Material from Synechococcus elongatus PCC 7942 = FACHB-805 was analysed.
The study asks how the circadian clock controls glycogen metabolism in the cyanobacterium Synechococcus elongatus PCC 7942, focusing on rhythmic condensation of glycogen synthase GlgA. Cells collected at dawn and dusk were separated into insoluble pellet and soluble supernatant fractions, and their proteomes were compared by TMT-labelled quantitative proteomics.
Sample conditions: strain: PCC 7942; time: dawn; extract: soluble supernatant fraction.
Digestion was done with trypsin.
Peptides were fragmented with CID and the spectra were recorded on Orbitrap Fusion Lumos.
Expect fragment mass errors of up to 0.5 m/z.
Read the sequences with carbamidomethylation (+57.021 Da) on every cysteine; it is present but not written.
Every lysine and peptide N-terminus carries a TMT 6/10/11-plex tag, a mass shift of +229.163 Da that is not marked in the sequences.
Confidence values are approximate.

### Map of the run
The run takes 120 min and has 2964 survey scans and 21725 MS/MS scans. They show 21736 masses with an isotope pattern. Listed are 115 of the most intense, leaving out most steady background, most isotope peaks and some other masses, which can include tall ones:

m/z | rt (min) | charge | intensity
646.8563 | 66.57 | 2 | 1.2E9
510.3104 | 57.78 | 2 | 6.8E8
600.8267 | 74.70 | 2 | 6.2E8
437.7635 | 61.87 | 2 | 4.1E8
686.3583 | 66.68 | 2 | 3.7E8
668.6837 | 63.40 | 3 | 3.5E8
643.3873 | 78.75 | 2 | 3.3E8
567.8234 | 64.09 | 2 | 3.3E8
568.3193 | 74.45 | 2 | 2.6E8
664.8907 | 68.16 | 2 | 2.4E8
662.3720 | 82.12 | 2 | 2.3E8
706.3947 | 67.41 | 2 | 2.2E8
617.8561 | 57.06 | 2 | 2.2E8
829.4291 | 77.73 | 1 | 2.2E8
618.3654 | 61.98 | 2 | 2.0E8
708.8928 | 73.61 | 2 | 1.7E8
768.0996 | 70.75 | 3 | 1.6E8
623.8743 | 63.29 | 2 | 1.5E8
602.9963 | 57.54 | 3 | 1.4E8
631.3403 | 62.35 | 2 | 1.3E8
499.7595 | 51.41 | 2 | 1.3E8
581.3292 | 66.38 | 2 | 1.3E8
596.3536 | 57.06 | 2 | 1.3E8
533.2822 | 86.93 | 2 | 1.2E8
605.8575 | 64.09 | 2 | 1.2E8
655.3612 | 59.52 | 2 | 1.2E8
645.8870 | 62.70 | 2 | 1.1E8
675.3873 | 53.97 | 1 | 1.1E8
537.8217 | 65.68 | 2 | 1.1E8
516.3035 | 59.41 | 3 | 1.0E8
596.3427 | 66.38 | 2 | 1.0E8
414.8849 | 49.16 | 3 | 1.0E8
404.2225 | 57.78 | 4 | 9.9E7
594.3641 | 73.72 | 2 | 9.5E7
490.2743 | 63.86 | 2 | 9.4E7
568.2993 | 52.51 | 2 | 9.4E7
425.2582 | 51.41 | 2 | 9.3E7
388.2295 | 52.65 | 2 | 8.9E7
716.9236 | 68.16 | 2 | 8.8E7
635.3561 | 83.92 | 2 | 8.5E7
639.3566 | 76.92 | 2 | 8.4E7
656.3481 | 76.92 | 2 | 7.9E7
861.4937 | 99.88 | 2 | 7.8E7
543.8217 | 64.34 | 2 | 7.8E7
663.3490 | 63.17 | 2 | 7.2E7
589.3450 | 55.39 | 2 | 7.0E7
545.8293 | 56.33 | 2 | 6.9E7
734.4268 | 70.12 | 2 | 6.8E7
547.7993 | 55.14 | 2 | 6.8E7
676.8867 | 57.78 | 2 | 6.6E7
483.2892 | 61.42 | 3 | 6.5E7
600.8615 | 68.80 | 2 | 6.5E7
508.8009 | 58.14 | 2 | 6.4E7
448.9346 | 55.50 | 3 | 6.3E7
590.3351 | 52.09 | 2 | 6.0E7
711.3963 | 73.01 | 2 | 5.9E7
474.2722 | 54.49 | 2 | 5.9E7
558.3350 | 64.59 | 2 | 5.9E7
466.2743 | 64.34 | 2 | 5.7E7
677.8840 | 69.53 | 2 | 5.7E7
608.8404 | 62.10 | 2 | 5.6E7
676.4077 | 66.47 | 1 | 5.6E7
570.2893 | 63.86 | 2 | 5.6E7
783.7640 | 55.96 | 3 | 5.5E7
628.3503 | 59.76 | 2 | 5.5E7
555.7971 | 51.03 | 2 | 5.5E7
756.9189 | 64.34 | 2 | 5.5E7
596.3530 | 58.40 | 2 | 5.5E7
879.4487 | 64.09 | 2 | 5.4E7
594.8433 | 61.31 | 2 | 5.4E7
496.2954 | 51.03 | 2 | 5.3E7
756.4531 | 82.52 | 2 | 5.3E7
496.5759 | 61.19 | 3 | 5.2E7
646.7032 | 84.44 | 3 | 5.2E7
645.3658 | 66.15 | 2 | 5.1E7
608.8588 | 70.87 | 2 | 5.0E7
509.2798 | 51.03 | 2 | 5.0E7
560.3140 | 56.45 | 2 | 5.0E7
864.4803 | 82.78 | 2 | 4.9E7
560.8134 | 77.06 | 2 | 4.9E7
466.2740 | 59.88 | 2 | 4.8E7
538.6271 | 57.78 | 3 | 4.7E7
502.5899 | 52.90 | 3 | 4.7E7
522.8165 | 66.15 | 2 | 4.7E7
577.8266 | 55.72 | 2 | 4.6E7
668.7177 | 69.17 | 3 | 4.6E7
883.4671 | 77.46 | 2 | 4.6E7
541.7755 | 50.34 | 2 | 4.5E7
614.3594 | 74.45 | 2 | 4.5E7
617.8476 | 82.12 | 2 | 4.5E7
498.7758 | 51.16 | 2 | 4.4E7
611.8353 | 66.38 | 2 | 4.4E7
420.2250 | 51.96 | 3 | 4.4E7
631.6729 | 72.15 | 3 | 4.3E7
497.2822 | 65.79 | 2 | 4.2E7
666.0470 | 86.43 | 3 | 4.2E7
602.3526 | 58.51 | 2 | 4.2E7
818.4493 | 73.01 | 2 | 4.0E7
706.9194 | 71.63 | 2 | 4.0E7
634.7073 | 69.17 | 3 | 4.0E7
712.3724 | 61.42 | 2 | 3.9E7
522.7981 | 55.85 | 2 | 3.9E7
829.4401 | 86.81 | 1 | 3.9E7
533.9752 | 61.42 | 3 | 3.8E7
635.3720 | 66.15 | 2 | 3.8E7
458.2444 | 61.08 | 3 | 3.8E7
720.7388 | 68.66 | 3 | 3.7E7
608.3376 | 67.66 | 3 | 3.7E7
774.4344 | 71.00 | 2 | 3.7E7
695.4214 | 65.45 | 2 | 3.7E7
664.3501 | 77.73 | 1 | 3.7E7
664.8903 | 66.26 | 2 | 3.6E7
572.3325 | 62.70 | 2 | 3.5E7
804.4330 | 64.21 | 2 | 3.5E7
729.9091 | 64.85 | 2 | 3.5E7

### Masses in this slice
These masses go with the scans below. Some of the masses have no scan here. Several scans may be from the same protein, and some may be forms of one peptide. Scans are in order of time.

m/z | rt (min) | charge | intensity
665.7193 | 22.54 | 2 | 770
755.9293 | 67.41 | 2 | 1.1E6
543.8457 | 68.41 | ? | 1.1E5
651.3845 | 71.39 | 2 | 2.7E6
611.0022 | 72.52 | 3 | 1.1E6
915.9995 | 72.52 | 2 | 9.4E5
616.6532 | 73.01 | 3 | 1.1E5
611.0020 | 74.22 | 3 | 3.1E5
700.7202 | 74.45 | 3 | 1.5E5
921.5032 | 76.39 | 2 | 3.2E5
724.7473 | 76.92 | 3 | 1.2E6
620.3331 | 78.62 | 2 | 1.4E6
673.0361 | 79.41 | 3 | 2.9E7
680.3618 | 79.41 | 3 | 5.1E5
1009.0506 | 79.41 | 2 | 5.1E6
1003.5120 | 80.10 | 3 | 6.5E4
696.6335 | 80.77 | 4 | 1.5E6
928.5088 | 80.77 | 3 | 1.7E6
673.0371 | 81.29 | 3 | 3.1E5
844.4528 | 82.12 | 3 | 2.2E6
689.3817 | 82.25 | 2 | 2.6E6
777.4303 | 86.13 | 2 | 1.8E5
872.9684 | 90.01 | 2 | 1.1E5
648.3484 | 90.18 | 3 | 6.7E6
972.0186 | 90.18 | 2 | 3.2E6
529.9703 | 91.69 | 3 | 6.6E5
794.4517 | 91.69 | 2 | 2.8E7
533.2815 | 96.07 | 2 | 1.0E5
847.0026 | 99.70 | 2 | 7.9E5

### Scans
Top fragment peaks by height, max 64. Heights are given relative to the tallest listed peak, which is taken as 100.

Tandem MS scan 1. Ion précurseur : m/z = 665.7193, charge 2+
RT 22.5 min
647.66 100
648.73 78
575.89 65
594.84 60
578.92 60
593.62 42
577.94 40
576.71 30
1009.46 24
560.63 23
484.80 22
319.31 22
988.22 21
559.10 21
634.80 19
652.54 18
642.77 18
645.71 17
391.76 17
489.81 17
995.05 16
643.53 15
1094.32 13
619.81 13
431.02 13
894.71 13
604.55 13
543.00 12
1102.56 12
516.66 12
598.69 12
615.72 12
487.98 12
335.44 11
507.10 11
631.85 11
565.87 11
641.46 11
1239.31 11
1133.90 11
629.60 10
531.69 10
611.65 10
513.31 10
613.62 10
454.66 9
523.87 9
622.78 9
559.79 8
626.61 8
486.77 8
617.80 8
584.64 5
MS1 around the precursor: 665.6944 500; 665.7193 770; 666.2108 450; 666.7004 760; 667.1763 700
Suggested sequence: not identified

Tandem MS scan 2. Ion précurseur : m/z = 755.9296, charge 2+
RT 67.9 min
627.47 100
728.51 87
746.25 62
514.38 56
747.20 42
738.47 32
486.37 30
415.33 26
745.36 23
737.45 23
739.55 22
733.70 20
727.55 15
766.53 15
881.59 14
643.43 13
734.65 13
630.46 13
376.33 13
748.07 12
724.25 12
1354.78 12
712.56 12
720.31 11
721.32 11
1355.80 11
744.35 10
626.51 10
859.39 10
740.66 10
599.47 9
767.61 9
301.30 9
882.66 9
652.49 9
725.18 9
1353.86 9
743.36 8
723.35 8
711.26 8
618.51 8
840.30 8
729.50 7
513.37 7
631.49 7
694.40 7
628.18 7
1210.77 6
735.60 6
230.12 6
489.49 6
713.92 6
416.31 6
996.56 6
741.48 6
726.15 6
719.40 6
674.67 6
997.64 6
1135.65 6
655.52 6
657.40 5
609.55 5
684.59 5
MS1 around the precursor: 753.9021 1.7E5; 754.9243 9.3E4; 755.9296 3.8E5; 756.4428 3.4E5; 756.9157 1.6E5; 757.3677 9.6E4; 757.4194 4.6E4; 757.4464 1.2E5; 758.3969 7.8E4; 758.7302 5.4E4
Suggested sequence: ATIN(+0.98)DNYLK
Conf.: confident, 98%
Protein: LL-diaminopimelate aminotransferase (dapL, Q31PY6)
What each peak is:
301.30	b1
376.33	y1
489.49	y2
630.46	b4
631.49	b4 iso1
652.49	y3
728.51	b5-NH3
729.50	b5-NH3 iso1
745.36	b5
766.53	y4
767.61	y4 iso1
859.39	b6
881.59	y5
882.66	y5 iso1
996.56	y6
1135.65	b8
1210.77	y8

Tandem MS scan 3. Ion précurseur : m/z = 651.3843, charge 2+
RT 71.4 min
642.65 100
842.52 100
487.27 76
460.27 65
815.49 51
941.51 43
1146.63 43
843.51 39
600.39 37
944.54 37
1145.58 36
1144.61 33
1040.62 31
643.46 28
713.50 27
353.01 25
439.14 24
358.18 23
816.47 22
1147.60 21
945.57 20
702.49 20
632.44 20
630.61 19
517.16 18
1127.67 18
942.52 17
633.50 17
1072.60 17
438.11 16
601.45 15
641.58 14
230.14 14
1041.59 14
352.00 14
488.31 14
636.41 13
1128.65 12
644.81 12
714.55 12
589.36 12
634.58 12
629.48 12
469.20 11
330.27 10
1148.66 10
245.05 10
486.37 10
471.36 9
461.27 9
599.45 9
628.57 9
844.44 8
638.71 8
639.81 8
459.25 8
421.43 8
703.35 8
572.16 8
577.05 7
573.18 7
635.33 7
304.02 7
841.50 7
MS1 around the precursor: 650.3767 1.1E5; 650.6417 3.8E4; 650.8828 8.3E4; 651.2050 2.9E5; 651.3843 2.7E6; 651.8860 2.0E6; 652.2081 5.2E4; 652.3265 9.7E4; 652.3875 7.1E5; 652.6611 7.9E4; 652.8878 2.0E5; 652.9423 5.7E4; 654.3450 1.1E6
Suggested sequence: QEILEVVSR
Conf.: confident, 99%
Protein: Cell division topological specificity factor (minE, Q31PU2)
What each peak is:
330.27	a1
352.00	y6^2+
358.18	b1
459.25	a2
460.27	y4
461.27	y4 iso1
469.20	b2-H2O
487.27	b2
488.31	b2 iso1
572.16	y5-NH3
589.36	y5
600.39	b3
601.45	b3 iso1
642.65	precursor-H2O^2+
702.49	y6
703.35	y6 iso1
713.50	b4
714.55	b4 iso1
815.49	y7
816.47	y7 iso1
842.52	b5
843.51	b5 iso1
941.51	b6
942.52	b6 iso1
944.54	y8
945.57	y8 iso1
1040.62	b7
1041.59	b7 iso1
1127.67	b8
1128.65	b8 iso1

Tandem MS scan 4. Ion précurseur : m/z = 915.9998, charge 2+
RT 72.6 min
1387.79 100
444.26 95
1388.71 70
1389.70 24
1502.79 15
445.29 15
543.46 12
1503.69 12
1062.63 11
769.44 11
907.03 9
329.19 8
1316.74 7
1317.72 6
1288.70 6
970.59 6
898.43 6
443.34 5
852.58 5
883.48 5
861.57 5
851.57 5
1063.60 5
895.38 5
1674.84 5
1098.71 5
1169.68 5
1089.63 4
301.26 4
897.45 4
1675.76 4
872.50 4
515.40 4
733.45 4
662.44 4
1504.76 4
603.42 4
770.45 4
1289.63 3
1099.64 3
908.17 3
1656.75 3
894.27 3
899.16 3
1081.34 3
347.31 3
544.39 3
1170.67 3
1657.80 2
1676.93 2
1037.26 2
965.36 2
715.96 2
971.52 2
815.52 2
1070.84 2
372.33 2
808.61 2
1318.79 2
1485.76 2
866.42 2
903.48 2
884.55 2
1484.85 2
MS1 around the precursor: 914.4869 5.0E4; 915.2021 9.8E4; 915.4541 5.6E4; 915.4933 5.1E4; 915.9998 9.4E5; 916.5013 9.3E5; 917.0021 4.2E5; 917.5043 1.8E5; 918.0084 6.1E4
Suggested sequence: VN(+0.98)AFAQSNPEAAIIR
Conf.: confident, 98%
Protein: LL-diaminopimelate aminotransferase (dapL, Q31PY6)
What each peak is:
301.26	a1
329.19	b1
444.26	b2
445.29	b2 iso1
515.40	b3
543.46	y5
544.39	y5 iso1
662.44	b4
733.45	b5
769.44	y7
770.45	y7 iso1
861.57	b6
866.42	y8-NH3
883.48	y8
884.55	y8 iso1
907.03	precursor-H2O^2+
970.59	y9
971.52	y9 iso1
1062.63	b8
1063.60	b8 iso1
1098.71	y10
1099.64	y10 iso1
1169.68	y11
1170.67	y11 iso1
1288.70	b10
1289.63	b10 iso1
1316.74	y12
1317.72	y12 iso1
1387.79	y13
1388.71	y13 iso1
1484.85	y14-H2O
1485.76	y14-NH3
1502.79	y14
1503.69	y14 iso1

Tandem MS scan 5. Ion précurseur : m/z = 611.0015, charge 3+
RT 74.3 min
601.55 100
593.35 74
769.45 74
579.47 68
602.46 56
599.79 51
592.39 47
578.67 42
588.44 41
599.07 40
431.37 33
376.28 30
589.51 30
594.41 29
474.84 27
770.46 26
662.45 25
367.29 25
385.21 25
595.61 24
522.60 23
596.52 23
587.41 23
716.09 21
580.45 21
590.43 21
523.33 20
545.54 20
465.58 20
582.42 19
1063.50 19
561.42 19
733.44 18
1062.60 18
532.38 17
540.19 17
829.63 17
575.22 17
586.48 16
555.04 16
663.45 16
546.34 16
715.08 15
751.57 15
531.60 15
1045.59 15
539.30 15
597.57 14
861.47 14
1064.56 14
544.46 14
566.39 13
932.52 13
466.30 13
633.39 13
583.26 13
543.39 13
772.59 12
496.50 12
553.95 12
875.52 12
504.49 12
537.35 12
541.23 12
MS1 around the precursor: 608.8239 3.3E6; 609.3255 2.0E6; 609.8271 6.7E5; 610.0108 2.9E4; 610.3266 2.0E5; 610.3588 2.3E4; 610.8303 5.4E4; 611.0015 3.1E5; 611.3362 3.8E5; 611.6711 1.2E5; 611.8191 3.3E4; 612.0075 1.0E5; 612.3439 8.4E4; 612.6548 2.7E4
The same neutral mass as scan 4, at another charge, but 2 min later. The peaks in common include scan 4's b4, b5, b6, b8, y5 and y7.
Suggested sequence: VN(+0.98)AFAQSNPEAAIIR
Conf.: likely, 65%
Protein: LL-diaminopimelate aminotransferase (dapL, Q31PY6), if the peptide is right
What each peak is:
385.21	y7^2+
431.37	b6^2+
474.84	b7^2+
543.39	y5
662.45	b4
716.09	b12^2+
733.44	b5
769.45	y7
770.46	y7 iso1
772.59	b13^2+
861.47	b6
1062.60	b8

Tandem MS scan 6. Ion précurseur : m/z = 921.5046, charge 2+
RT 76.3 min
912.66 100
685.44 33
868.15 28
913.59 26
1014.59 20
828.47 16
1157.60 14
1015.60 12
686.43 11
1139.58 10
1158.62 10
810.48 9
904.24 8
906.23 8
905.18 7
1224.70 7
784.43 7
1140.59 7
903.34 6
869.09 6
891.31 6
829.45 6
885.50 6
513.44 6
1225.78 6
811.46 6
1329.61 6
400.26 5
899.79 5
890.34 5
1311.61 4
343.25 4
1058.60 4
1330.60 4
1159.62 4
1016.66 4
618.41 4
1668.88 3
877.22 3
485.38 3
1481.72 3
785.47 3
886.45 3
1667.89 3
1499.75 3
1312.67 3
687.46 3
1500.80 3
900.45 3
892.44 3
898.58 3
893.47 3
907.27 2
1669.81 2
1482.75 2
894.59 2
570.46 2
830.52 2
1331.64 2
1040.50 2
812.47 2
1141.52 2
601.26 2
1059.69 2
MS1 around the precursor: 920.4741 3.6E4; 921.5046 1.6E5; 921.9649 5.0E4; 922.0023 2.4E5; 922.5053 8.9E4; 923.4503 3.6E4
Suggested sequence: LGIGDVTEPLP(+15.99)VACR
Conf.: likely, 70%
Protein: LL-diaminopimelate aminotransferase (dapL, Q31PY6), if the peptide is right
What each peak is:
343.25	b1
400.26	b2
485.38	a3
513.44	b3
570.46	b4
601.26	y5-NH3
618.41	y5
685.44	b5
686.43	b5 iso1
784.43	b6
785.47	b6 iso1
810.48	y7-H2O
828.47	y7
829.45	y7 iso1
885.50	b7
886.45	b7 iso1
912.66	precursor-H2O^2+
1014.59	b8
1015.60	b8 iso1
1040.50	y9-H2O
1058.60	y9
1059.69	y9 iso1
1139.58	y10-H2O
1157.60	y10
1158.62	y10 iso1
1224.70	b10
1225.78	b10 iso1
1311.61	y12-H2O
1329.61	y12
1330.60	y12 iso1
1481.72	y14-H2O
1499.75	y14
1500.80	y14 iso1
1667.89	b14
1668.88	b14 iso1

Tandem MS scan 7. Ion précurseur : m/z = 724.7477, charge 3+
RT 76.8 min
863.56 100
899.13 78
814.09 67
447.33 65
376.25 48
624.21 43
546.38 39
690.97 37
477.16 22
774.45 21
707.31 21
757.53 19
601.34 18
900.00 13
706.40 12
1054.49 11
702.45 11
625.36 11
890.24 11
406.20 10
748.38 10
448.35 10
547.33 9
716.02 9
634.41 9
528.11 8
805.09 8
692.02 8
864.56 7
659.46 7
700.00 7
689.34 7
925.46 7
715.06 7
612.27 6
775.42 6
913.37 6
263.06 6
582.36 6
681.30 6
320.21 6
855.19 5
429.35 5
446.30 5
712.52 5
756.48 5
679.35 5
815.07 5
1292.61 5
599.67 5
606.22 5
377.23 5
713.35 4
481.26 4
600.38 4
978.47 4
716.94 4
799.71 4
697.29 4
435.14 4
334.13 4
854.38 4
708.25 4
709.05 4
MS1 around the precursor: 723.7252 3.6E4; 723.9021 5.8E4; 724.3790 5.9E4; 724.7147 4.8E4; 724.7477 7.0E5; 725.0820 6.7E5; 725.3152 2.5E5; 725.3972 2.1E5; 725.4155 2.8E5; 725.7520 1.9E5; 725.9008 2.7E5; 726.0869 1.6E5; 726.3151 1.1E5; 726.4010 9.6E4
Suggested sequence: none found

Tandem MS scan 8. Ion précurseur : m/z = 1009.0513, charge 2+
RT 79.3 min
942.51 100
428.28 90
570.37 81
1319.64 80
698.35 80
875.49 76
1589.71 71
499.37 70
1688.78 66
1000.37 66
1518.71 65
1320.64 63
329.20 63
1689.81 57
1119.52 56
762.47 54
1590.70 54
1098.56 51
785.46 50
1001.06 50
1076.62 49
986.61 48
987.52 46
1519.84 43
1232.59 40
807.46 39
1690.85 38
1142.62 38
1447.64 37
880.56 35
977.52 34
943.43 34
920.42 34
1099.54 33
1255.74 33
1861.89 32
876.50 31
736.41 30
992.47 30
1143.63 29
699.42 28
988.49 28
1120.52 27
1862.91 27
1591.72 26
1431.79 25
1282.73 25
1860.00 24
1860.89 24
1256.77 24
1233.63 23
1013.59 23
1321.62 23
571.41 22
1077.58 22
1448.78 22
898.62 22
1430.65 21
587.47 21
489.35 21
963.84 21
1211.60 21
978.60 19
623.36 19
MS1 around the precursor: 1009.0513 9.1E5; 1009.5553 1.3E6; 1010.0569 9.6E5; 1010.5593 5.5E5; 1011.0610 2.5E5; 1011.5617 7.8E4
Suggested sequence: VVAAQSLDELCINSIR
Conf.: confident, 99%
Protein: Transketolase (Synpcc7942_0538, Q31QU9)
What each peak is:
329.20	b1
428.28	b2
489.35	y4
499.37	b3
570.37	b4
571.41	b4 iso1
698.35	b5
699.42	b5 iso1
762.47	y6
785.46	b6
875.49	y7
876.50	y7 iso1
880.56	b7-H2O
898.62	b7
1000.37	precursor-H2O^2+
1013.59	b8
1119.52	y9
1120.52	y9 iso1
1142.62	b9
1143.63	b9 iso1
1232.59	y10
1233.63	y10 iso1
1255.74	b10
1256.77	b10 iso1
1319.64	y11
1320.64	y11 iso1
1430.65	y12-NH3
1447.64	y12
1448.78	y12 iso1
1518.71	y13
1519.84	y13 iso1
1589.71	y14
1590.70	y14 iso1
1688.78	y15
1689.81	y15 iso1

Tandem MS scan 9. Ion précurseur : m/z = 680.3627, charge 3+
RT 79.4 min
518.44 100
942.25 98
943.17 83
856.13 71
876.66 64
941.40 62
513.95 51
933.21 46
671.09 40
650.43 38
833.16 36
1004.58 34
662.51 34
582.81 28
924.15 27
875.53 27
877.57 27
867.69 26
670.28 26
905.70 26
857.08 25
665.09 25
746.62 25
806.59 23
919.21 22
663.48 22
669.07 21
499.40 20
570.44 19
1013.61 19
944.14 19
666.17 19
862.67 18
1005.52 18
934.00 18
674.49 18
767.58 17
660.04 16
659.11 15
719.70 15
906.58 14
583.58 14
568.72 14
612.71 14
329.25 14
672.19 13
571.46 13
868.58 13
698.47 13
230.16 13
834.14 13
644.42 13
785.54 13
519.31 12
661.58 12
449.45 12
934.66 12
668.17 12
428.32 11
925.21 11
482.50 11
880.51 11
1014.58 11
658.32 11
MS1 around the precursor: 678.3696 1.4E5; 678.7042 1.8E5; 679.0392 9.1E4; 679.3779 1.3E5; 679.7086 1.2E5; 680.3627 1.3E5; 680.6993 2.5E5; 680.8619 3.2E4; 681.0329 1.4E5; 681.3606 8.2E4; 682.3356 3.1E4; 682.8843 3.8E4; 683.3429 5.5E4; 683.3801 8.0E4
Compared with scan 8, this peptide measures about 21.98 Da heavier. Shared peaks include scan 8's b1, b2, b3, b4, b5, b6 and y7.
Suggested sequence: VVAAQSLDELCINSIR and a sodium ion in place of a proton (+21.982 Da), position not fixed by the fragments
Conf.: probable, 90%
Protein: Transketolase (Synpcc7942_0538, Q31QU9)
What each peak is:
329.25	b1
428.32	b2
499.40	b3
518.44	b8^2+
570.44	b4
582.81	b9^2+
671.09	y11^2+
674.49	precursor-H2O^3+
698.47	b5
719.70	b11^2+
785.54	b6
806.59	y14^2+
833.16	b13^2+
856.13	y15^2+
875.53	y7
876.66	b14^2+
880.51	b7-H2O
924.15	b15-H2O^2+
933.21	b15^2+
1004.58	y8
1005.52	y8 iso1

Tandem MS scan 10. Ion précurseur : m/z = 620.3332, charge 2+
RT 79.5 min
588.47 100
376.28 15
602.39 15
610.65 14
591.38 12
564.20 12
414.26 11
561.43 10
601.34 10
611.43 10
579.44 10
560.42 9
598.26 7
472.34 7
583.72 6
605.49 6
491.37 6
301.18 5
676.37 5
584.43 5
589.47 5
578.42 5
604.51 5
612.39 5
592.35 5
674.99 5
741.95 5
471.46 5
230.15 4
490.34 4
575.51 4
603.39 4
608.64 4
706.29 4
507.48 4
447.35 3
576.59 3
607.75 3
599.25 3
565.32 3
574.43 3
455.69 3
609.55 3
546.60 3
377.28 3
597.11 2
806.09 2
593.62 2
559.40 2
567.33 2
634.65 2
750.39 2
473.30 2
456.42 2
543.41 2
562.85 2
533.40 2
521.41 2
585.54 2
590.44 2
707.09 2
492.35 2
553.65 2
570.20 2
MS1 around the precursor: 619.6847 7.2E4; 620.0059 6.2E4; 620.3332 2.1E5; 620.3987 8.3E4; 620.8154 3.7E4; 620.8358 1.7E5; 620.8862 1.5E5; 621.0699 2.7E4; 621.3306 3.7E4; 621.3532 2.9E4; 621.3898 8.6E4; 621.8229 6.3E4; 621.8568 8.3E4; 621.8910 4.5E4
Suggested sequence: M(+15.99)LADLFER
Conf.: probable, 90%
Protein: Cell division topological specificity factor (minE, Q31PU2)
What each peak is:
472.34	b2-H2O
473.30	b2-H2O iso1
490.34	b2
533.40	a3
543.41	b3-H2O
561.43	b3
564.20	y4
565.32	y4 iso1
676.37	b4
750.39	y6

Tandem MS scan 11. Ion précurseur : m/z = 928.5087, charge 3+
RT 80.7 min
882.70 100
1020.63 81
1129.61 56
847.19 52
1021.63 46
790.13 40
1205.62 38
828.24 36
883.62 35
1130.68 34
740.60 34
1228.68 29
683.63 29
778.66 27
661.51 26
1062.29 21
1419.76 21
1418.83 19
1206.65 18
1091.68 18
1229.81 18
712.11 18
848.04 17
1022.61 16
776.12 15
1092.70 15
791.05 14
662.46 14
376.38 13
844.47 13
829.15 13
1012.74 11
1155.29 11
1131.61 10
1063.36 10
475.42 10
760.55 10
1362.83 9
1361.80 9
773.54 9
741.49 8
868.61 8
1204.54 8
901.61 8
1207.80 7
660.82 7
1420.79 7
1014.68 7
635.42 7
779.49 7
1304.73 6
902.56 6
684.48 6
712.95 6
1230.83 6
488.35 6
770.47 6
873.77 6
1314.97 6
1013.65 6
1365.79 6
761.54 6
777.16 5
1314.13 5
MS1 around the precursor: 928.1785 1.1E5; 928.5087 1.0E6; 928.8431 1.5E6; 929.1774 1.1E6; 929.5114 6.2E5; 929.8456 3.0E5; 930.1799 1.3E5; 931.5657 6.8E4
Suggested sequence: EELTAAGLDVHGGVNAPYVWVK
Conf.: confident, 99%
Protein: LL-diaminopimelate aminotransferase (dapL, Q31PY6)
What each peak is:
376.38	y1
475.42	y2
488.35	b2
661.51	y3
662.46	y3 iso1
683.63	b11^2+
712.11	b12^2+
740.60	b13^2+
760.55	y4
761.54	y4 iso1
773.54	b5
778.66	y12^2+
790.13	b14^2+
828.24	y13^2+
844.47	b6
847.19	b15^2+
882.70	b16^2+
901.61	b7
1012.74	b18^2+
1014.68	b8
1020.63	y6
1021.63	y6 iso1
1062.29	b19^2+
1091.68	y7
1092.70	y7 iso1
1129.61	b9
1130.68	b9 iso1
1155.29	b20^2+
1205.62	y8
1206.65	y8 iso1
1228.68	b10
1229.81	b10 iso1
1304.73	y9
1361.80	y10
1362.83	y10 iso1
1365.79	b11
1418.83	y11
1419.76	y11 iso1

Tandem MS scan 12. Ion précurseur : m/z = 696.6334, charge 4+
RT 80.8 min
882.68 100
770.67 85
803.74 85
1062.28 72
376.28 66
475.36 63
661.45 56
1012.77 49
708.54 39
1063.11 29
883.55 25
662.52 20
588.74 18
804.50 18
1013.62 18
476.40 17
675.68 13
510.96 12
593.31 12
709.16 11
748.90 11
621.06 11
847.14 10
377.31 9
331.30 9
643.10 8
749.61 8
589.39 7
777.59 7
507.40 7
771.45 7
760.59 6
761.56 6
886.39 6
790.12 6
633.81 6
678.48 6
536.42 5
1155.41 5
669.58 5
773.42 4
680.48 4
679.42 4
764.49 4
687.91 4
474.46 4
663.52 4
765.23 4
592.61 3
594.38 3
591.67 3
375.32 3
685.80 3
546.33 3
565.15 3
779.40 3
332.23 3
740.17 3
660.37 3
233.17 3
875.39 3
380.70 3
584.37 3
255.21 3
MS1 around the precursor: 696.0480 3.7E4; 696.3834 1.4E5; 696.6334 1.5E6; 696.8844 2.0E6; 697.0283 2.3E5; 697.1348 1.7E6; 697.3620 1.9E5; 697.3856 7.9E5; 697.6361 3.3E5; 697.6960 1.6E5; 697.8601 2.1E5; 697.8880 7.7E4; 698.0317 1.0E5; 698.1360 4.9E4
The same neutral mass as scan 11, at another charge and at about the same time. Recurring here: that scan's b15^2+, b16^2+, b18^2+, b19^2+, y1, y2, y3 and y4.
Suggested sequence: EELTAAGLDVHGGVNAPYVWVK
Conf.: probable, 90%
Protein: LL-diaminopimelate aminotransferase (dapL, Q31PY6)
What each peak is:
331.30	a1 or y3^2+
376.28	y1
377.31	y1 iso1
475.36	y2
476.40	y2 iso1
510.96	y6^2+
661.45	y3
662.52	y3 iso1
760.59	y4
773.42	b5
790.12	b14^2+
847.14	b15^2+
882.68	b16^2+
1012.77	b18^2+
1062.28	b19^2+

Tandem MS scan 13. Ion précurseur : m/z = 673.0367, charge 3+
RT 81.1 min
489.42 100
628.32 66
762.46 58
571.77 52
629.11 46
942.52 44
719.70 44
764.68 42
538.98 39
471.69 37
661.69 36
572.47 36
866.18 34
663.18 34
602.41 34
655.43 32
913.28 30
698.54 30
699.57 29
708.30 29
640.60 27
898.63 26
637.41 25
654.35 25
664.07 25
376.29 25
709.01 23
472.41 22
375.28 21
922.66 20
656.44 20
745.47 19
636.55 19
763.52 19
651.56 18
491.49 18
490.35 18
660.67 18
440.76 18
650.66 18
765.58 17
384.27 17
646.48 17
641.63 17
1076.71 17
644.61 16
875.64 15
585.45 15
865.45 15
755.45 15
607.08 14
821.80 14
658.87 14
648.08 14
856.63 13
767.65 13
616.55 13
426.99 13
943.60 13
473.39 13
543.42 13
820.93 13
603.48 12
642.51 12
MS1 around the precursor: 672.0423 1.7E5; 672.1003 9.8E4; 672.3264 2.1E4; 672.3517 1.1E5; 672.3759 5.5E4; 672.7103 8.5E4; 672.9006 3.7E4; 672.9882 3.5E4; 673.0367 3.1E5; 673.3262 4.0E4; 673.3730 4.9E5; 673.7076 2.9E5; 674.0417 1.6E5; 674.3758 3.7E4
The same neutral mass as scan 8, at another charge, but 2 min later. The peaks in common include scan 8's b5, b7, y4, y6 and y7.
Suggested sequence: VVAAQSLDELCINSIR
Conf.: confident, 99%
Protein: Transketolase (Synpcc7942_0538, Q31QU9)
What each peak is:
375.28	y3
489.42	y4
490.35	y4 iso1
571.77	b9^2+
602.41	y5
603.48	y5 iso1
628.32	b10^2+
660.67	y11^2+
698.54	b5
745.47	y6-NH3
762.46	y6
763.52	y6 iso1
856.63	b14-H2O^2+
865.45	b14^2+
875.64	y7
898.63	b7

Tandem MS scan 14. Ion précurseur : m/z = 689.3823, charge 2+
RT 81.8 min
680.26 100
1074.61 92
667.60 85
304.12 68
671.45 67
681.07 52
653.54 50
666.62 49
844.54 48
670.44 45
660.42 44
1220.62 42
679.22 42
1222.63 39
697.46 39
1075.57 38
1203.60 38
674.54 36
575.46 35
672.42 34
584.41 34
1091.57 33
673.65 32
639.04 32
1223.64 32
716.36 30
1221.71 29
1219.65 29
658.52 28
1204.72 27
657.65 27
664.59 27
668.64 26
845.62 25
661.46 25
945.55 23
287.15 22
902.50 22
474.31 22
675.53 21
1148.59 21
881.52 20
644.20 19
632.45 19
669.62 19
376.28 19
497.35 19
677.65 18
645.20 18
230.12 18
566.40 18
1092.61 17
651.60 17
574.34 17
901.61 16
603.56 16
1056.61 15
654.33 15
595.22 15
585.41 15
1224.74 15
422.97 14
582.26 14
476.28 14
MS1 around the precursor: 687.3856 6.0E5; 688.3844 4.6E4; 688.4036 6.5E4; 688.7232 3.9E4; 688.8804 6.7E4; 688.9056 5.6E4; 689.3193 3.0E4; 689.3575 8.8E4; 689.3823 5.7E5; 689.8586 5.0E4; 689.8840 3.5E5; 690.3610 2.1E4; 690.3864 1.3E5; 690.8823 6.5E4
Suggested sequence: GPLSLFTEER
Conf.: confident, 99%
Protein: Bicarbonate transport system permease protein CmpB (cmpB, Q55106)
What each peak is:
287.15	b1
304.12	y2
497.35	b3
566.40	b4-H2O
584.41	b4
585.41	b4 iso1
680.26	precursor-H2O^2+
697.46	b5
844.54	b6
845.62	b6 iso1
881.52	y7
945.55	b7
1056.61	b8-H2O
1074.61	b8
1075.57	b8 iso1
1091.57	y9
1092.61	y9 iso1
1203.60	b9
1204.72	b9 iso1

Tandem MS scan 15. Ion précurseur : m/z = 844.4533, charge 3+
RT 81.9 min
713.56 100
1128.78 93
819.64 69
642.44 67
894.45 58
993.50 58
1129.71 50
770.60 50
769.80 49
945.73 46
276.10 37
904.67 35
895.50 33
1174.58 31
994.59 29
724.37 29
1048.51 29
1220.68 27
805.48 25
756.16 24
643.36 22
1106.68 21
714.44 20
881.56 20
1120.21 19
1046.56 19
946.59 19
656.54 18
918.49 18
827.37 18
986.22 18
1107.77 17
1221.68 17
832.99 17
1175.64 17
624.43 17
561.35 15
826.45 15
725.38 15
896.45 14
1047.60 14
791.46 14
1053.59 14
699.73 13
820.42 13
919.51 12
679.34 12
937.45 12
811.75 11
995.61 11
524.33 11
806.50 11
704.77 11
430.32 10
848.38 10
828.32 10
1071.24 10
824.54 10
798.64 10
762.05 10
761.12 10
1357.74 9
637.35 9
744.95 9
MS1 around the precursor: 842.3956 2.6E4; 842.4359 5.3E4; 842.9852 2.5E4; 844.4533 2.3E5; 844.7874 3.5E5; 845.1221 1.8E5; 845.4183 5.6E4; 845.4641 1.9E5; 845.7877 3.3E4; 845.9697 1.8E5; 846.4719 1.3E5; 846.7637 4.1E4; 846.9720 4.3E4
Suggested sequence: SLPDYLQQHNIVGIYGIDTR
Conf.: confident, 99%
Protein: Carbamoyl phosphate synthase small chain (carA, Q31LB7)
What each peak is:
276.10	y2
430.32	b2
561.35	y5
624.43	b4-H2O
642.44	b4
643.36	b4 iso1
656.54	b9^2+
679.34	y12^2+
713.56	b10^2+
724.37	y6
725.38	y6 iso1
761.12	b11-H2O^2+
769.80	b11^2+
805.48	b5
806.50	b5 iso1
819.64	b12^2+
894.45	y8
895.50	y8 iso1
904.67	b14^2+
918.49	b6
919.51	b6 iso1
945.73	y16^2+
986.22	b15^2+
993.50	y9
994.59	y9 iso1
1046.56	b7
1047.60	b7 iso1
1071.24	b17^2+
1106.68	y10
1107.77	y10 iso1
1128.78	b18^2+
1174.58	b8
1175.64	b8 iso1
1220.68	y11
1221.68	y11 iso1
1357.74	y12

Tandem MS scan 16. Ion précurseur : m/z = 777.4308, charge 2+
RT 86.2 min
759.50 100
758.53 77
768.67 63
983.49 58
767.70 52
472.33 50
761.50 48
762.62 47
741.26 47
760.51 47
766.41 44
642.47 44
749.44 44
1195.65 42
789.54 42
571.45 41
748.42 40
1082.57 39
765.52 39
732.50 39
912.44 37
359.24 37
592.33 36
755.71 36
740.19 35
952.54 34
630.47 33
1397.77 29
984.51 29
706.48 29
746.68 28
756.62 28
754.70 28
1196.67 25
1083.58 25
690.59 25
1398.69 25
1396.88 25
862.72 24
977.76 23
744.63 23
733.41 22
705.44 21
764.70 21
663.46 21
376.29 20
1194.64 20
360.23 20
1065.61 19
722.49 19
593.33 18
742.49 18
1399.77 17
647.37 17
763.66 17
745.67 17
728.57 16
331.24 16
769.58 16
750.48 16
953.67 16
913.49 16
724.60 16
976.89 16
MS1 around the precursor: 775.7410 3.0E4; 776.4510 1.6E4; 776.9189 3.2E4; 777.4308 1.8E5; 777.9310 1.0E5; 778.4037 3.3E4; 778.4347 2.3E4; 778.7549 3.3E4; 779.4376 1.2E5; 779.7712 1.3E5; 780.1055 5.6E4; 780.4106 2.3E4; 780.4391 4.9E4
Suggested sequence: ELVAFYLENAR
Conf.: confident, 99%
Protein: LL-diaminopimelate aminotransferase (dapL, Q31PY6)
What each peak is:
331.24	a1
359.24	b1
360.23	y3
472.33	b2
571.45	b3
642.47	b4
765.52	y6
768.67	precursor-H2O^2+
789.54	b5
912.44	y7
913.49	y7 iso1
952.54	b6
953.67	b6 iso1
983.49	y8
984.51	y8 iso1
1065.61	b7
1082.57	y9
1083.58	y9 iso1
1194.64	b8
1195.65	y10
1196.67	y10 iso1

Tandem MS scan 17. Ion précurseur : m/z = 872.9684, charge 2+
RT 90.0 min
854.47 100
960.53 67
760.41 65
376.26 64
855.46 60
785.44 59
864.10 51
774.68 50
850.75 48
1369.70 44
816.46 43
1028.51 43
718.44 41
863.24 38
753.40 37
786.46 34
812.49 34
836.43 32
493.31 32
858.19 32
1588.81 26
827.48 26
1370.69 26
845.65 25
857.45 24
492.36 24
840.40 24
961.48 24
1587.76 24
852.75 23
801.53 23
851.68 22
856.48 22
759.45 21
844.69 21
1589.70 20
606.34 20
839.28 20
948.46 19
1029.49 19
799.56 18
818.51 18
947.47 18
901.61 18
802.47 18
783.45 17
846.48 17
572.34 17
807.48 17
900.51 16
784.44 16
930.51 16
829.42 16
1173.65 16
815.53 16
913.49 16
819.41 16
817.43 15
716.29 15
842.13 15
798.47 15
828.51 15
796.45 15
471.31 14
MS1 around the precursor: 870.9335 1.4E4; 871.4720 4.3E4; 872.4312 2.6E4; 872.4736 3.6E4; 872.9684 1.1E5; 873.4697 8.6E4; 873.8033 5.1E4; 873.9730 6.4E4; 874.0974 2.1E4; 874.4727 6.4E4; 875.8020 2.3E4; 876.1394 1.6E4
Suggested sequence: AGLTSWDFFDK
Conf.: confident, 99%
Protein: LL-diaminopimelate aminotransferase (dapL, Q31PY6)
What each peak is:
376.26	y1
471.31	b3
572.34	b4
785.44	y4
786.46	y4 iso1
827.48	b6-H2O
828.51	b6-H2O iso1
845.65	b6
846.48	b6 iso1
864.10	precursor-H2O^2+
900.51	y5
960.53	b7
961.48	b7 iso1
1173.65	y7
1369.70	b10

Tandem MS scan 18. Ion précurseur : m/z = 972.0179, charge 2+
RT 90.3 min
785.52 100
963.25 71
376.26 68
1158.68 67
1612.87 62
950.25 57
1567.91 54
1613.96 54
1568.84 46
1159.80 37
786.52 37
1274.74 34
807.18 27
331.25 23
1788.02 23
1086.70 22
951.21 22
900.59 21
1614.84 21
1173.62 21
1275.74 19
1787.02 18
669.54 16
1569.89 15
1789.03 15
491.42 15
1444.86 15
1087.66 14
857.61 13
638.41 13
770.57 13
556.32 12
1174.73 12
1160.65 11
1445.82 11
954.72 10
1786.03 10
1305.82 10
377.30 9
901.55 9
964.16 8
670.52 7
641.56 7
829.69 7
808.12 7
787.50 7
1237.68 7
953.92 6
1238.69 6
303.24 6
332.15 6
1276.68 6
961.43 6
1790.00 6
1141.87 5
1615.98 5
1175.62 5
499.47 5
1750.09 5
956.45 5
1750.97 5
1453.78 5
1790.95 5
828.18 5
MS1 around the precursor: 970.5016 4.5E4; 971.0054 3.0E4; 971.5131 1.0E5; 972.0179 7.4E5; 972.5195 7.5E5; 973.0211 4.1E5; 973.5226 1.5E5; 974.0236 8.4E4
Against scan 17, the neutral mass is about 198.10 Da heavier. The peaks in common include that scan's y1, y4, y5 and y7. Moved by the same mass: scan 17's b3 to 669.54 (b5 here), b4 to 770.57 (b6 here), b7 to 1158.68 (b9 here), b10 to 1567.91 (b12 here).
Suggested sequence: TPAGLTSWDFFDK
Conf.: confident, 99%
Protein: LL-diaminopimelate aminotransferase (dapL, Q31PY6)
What each peak is:
303.24	a1
331.25	b1
376.26	y1
377.30	y1 iso1
491.42	y2
499.47	b3
556.32	b4
638.41	y3
641.56	a5
669.54	b5
670.52	b5 iso1
770.57	b6
785.52	y4
786.52	y4 iso1
807.18	y12^2+
829.69	a7
857.61	b7
900.59	y5
901.55	y5 iso1
963.25	precursor-H2O^2+
1086.70	y6
1087.66	y6 iso1
1158.68	b9
1159.80	b9 iso1
1173.62	y7
1174.73	y7 iso1
1274.74	y8
1275.74	y8 iso1
1305.82	b10
1444.86	y10
1445.82	y10 iso1
1567.91	b12
1568.84	b12 iso1
1612.87	y12
1613.96	y12 iso1

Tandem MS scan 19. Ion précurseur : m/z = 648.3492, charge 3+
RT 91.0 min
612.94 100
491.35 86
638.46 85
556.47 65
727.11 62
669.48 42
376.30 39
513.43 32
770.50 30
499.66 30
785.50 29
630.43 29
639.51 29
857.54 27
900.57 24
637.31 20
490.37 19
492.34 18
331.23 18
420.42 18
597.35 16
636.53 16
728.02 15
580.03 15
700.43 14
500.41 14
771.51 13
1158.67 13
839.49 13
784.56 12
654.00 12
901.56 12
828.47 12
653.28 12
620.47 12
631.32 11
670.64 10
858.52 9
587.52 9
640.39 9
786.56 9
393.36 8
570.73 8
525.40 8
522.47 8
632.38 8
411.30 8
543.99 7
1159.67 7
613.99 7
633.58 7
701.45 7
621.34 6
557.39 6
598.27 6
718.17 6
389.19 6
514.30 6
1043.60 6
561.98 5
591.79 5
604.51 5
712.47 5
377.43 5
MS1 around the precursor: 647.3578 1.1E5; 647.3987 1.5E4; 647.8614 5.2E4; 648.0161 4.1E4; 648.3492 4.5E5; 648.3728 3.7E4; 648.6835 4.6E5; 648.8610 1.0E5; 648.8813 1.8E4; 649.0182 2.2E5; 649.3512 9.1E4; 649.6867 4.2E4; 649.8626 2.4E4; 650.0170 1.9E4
The same neutral mass as scan 18, in a different charge state. Recurring here: that scan's b6, b7, b9, y1, y2, y3, y4 and y5.
Suggested sequence: TPAGLTSWDFFDK
Conf.: confident, 99%
Protein: LL-diaminopimelate aminotransferase (dapL, Q31PY6)
What each peak is:
331.23	b1
376.30	y1
377.43	y1 iso1
393.36	y4^2+
420.42	b7-H2O^2+
491.35	y2
492.34	y2 iso1
513.43	b8-H2O^2+
522.47	b8^2+
543.99	y6^2+
556.47	b4
557.39	b4 iso1
580.03	b9^2+
587.52	y7^2+
620.47	y3-H2O
638.46	y3
639.51	y3 iso1
653.28	b10^2+
669.48	b5
670.64	b5 iso1
727.11	b11^2+
770.50	b6
771.51	b6 iso1
784.56	b12^2+
785.50	y4
786.56	y4 iso1
839.49	b7-H2O
857.54	b7
858.52	b7 iso1
900.57	y5
901.56	y5 iso1
1043.60	b8
1158.67	b9
1159.67	b9 iso1

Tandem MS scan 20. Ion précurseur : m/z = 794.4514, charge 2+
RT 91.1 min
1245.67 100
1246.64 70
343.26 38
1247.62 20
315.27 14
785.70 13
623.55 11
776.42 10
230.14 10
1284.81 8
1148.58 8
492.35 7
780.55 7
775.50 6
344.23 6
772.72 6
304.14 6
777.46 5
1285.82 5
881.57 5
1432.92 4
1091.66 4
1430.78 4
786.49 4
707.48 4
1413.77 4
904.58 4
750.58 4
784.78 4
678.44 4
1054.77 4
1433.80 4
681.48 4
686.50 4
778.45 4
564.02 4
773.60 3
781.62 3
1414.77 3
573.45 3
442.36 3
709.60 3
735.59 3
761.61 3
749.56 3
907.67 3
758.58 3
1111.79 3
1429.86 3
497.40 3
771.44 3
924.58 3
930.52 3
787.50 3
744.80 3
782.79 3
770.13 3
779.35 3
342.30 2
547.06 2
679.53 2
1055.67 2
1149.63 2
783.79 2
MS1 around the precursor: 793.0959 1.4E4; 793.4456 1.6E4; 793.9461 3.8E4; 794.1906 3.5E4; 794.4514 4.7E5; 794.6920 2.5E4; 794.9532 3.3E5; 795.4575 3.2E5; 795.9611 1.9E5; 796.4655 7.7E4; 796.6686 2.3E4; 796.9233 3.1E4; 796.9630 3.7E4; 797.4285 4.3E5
Relative to scan 14, this peptide measures about 210.14 Da heavier. Recurring here: that scan's y2, y7 and y9. Moved by the same mass: that scan's b1 to 497.40 (b3 here), b3 to 707.48 (b5 here), b5 to 907.67 (b7 here), b6 to 1054.77 (b8 here), b8 to 1284.81 (b10 here).
Suggested sequence: LPGPLSLFTEER
Conf.: confident, 99%
Protein: Bicarbonate transport system permease protein CmpB (cmpB, Q55106)
What each peak is:
304.14	y2
315.27	a1
343.26	b1
497.40	b3
623.55	y11^2+
681.48	y5
707.48	b5
776.42	y6-H2O or b6-H2O
785.70	precursor-H2O^2+
881.57	y7
907.67	b7
1054.77	b8
1055.67	b8 iso1
1091.66	y9
1148.58	y10
1149.63	y10 iso1
1245.67	y11
1246.64	y11 iso1
1284.81	b10
1285.82	b10 iso1
1413.77	b11
1414.77	b11 iso1

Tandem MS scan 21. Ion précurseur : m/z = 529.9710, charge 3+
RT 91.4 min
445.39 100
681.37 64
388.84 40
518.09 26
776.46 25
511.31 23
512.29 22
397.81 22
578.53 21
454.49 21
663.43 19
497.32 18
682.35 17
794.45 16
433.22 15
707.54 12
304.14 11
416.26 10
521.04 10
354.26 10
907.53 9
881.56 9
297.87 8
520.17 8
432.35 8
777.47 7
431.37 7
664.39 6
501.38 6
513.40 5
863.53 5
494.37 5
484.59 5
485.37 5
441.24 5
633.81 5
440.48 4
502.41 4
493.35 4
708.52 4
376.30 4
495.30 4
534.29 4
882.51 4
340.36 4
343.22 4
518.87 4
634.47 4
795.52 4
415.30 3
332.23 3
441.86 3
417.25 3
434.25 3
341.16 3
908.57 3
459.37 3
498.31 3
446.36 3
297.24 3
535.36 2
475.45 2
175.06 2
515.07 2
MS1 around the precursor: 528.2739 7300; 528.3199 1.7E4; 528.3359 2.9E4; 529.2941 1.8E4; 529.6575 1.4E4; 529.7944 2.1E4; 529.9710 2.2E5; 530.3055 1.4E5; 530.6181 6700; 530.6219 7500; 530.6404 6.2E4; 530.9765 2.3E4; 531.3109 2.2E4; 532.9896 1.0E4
The same neutral mass as scan 20, at another charge and at about the same time. The peaks in common include scan 20's b1, b3, b7, y2, y5 and y7.
Suggested sequence: LPGPLSLFTEER
Conf.: confident, 99%
Protein: Bicarbonate transport system permease protein CmpB (cmpB, Q55106)
What each peak is:
175.06	y1
297.87	b4^2+
304.14	y2
343.22	b1
354.26	b5^2+
388.84	b6-H2O^2+ or y6-H2O^2+
397.81	y6^2+ or b6^2+
415.30	y3-H2O
416.26	y3-NH3
417.25	y3-NH3 iso1
433.22	y3
434.25	y3 iso1
441.24	y7^2+
445.39	b7-H2O^2+
454.49	b7^2+
497.32	b3
498.31	b3 iso1
534.29	y4
578.53	b9^2+
681.37	y5
682.35	y5 iso1
707.54	b5 or b11^2+
794.45	y6
795.52	y6 iso1
881.56	y7
882.51	y7 iso1
907.53	b7
908.57	b7 iso1

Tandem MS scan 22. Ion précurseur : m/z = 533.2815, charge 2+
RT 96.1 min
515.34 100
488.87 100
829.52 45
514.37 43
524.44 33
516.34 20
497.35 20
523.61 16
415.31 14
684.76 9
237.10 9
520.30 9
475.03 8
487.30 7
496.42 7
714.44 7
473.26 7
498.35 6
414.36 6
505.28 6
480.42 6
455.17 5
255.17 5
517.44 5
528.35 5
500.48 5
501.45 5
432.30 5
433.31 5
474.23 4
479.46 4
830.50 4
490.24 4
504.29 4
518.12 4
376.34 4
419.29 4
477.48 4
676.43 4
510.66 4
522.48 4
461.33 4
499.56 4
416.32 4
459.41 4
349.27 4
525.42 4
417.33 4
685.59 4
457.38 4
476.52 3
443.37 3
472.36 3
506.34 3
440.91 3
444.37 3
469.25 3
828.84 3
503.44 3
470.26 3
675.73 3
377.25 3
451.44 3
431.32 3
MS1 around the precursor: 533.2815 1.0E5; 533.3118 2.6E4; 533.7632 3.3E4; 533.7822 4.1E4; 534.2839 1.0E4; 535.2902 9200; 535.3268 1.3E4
Suggested sequence: not identified

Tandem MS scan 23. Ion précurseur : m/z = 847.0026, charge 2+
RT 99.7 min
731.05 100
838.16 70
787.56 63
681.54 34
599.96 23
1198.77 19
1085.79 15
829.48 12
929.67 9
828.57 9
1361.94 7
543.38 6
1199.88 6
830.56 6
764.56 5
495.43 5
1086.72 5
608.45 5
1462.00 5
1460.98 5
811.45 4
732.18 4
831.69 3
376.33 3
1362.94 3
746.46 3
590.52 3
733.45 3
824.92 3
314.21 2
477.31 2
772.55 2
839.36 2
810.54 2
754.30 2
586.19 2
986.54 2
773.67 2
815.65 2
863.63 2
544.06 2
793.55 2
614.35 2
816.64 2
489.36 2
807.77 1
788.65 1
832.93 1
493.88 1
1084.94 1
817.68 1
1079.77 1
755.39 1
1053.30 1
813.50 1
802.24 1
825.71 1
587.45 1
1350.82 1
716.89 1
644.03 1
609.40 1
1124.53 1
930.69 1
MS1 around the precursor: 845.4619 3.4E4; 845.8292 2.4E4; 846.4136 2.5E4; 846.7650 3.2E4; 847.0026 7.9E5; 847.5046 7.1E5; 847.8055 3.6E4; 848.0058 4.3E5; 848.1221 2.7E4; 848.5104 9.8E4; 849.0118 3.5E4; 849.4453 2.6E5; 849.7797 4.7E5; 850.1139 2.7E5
Suggested sequence: LSALSEVGVIYVLT
Conf.: confident, 99%
Protein: Transketolase (Synpcc7942_0538, Q31QU9)
What each peak is:
477.31	y4-H2O
495.43	y4
590.52	y5-H2O
608.45	y5
609.40	y5 iso1
746.46	y7-H2O
764.56	y7
830.56	b6
831.69	b6 iso1
838.16	precursor-H2O^2+
929.67	b7
930.69	b7 iso1
1085.79	b9
1086.72	b9 iso1
1198.77	b10
1199.88	b10 iso1
1361.94	b11
1362.94	b11 iso1
1460.98	b12
1462.00	b12 iso1

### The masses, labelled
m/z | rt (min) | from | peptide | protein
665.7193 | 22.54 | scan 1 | unknown | -
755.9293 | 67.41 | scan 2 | ATIN(+0.98)DNYLK | dapL
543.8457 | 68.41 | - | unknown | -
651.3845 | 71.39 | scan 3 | QEILEVVSR | minE
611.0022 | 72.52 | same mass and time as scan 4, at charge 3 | VN(+0.98)AFAQSNPEAAIIR | dapL
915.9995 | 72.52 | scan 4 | VN(+0.98)AFAQSNPEAAIIR | dapL
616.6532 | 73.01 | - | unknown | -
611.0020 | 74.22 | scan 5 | VN(+0.98)AFAQSNPEAAIIR (uncertain) | dapL, if the peptide is right
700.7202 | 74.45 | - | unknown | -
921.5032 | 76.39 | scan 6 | LGIGDVTEPLP(+15.99)VACR (uncertain) | dapL, if the peptide is right
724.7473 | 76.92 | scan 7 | unknown | -
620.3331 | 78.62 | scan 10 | M(+15.99)LADLFER | minE
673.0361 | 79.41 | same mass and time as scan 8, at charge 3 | VVAAQSLDELCINSIR | Transketolase (Q31QU9)
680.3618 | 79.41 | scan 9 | VVAAQSLDELCINSIR plus a sodium ion in place of a proton (+21.982 Da), site not determined | Transketolase (Q31QU9)
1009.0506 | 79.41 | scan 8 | VVAAQSLDELCINSIR | Transketolase (Q31QU9)
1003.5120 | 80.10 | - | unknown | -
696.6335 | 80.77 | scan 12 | EELTAAGLDVHGGVNAPYVWVK | dapL
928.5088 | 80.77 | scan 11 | EELTAAGLDVHGGVNAPYVWVK | dapL
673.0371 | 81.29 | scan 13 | VVAAQSLDELCINSIR | Transketolase (Q31QU9)
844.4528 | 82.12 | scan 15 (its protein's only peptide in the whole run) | SLPDYLQQHNIVGIYGIDTR | carA (rests on one peptide)
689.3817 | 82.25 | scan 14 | GPLSLFTEER | cmpB
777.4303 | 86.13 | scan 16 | ELVAFYLENAR | dapL
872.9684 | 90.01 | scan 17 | AGLTSWDFFDK | dapL
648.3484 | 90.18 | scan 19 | TPAGLTSWDFFDK | dapL
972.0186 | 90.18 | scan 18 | TPAGLTSWDFFDK | dapL
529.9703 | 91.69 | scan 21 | LPGPLSLFTEER | cmpB
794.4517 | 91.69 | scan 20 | LPGPLSLFTEER | cmpB
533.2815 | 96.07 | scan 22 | unknown | -
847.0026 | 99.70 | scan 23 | LSALSEVGVIYVLT | Transketolase (Q31QU9)

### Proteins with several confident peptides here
- Scans 2, 4, 11, 12, 16, 17, 18 and 19: 6 peptides of LL-diaminopimelate aminotransferase (dapL, Q31PY6). These scans cover residues 2-10, 24-38, 316-326 and 330-364 of its 411 residues. Scans 5 and 6 may belong here too.
- Scans 3 and 10: 2 peptides of Cell division topological specificity factor (minE, Q31PU2). These scans cover residues 1-8 and 45-53 of its 91 residues.
- Scans 8, 9, 13 and 23: 2 peptides of Transketolase (Synpcc7942_0538, Q31QU9). These scans cover residues 2-17 and 453-466 of its 668 residues.
- Scans 14, 20 and 21: 2 peptides of Bicarbonate transport system permease protein CmpB (cmpB, Q55106). These scans cover residues 52-63 of its 278 residues.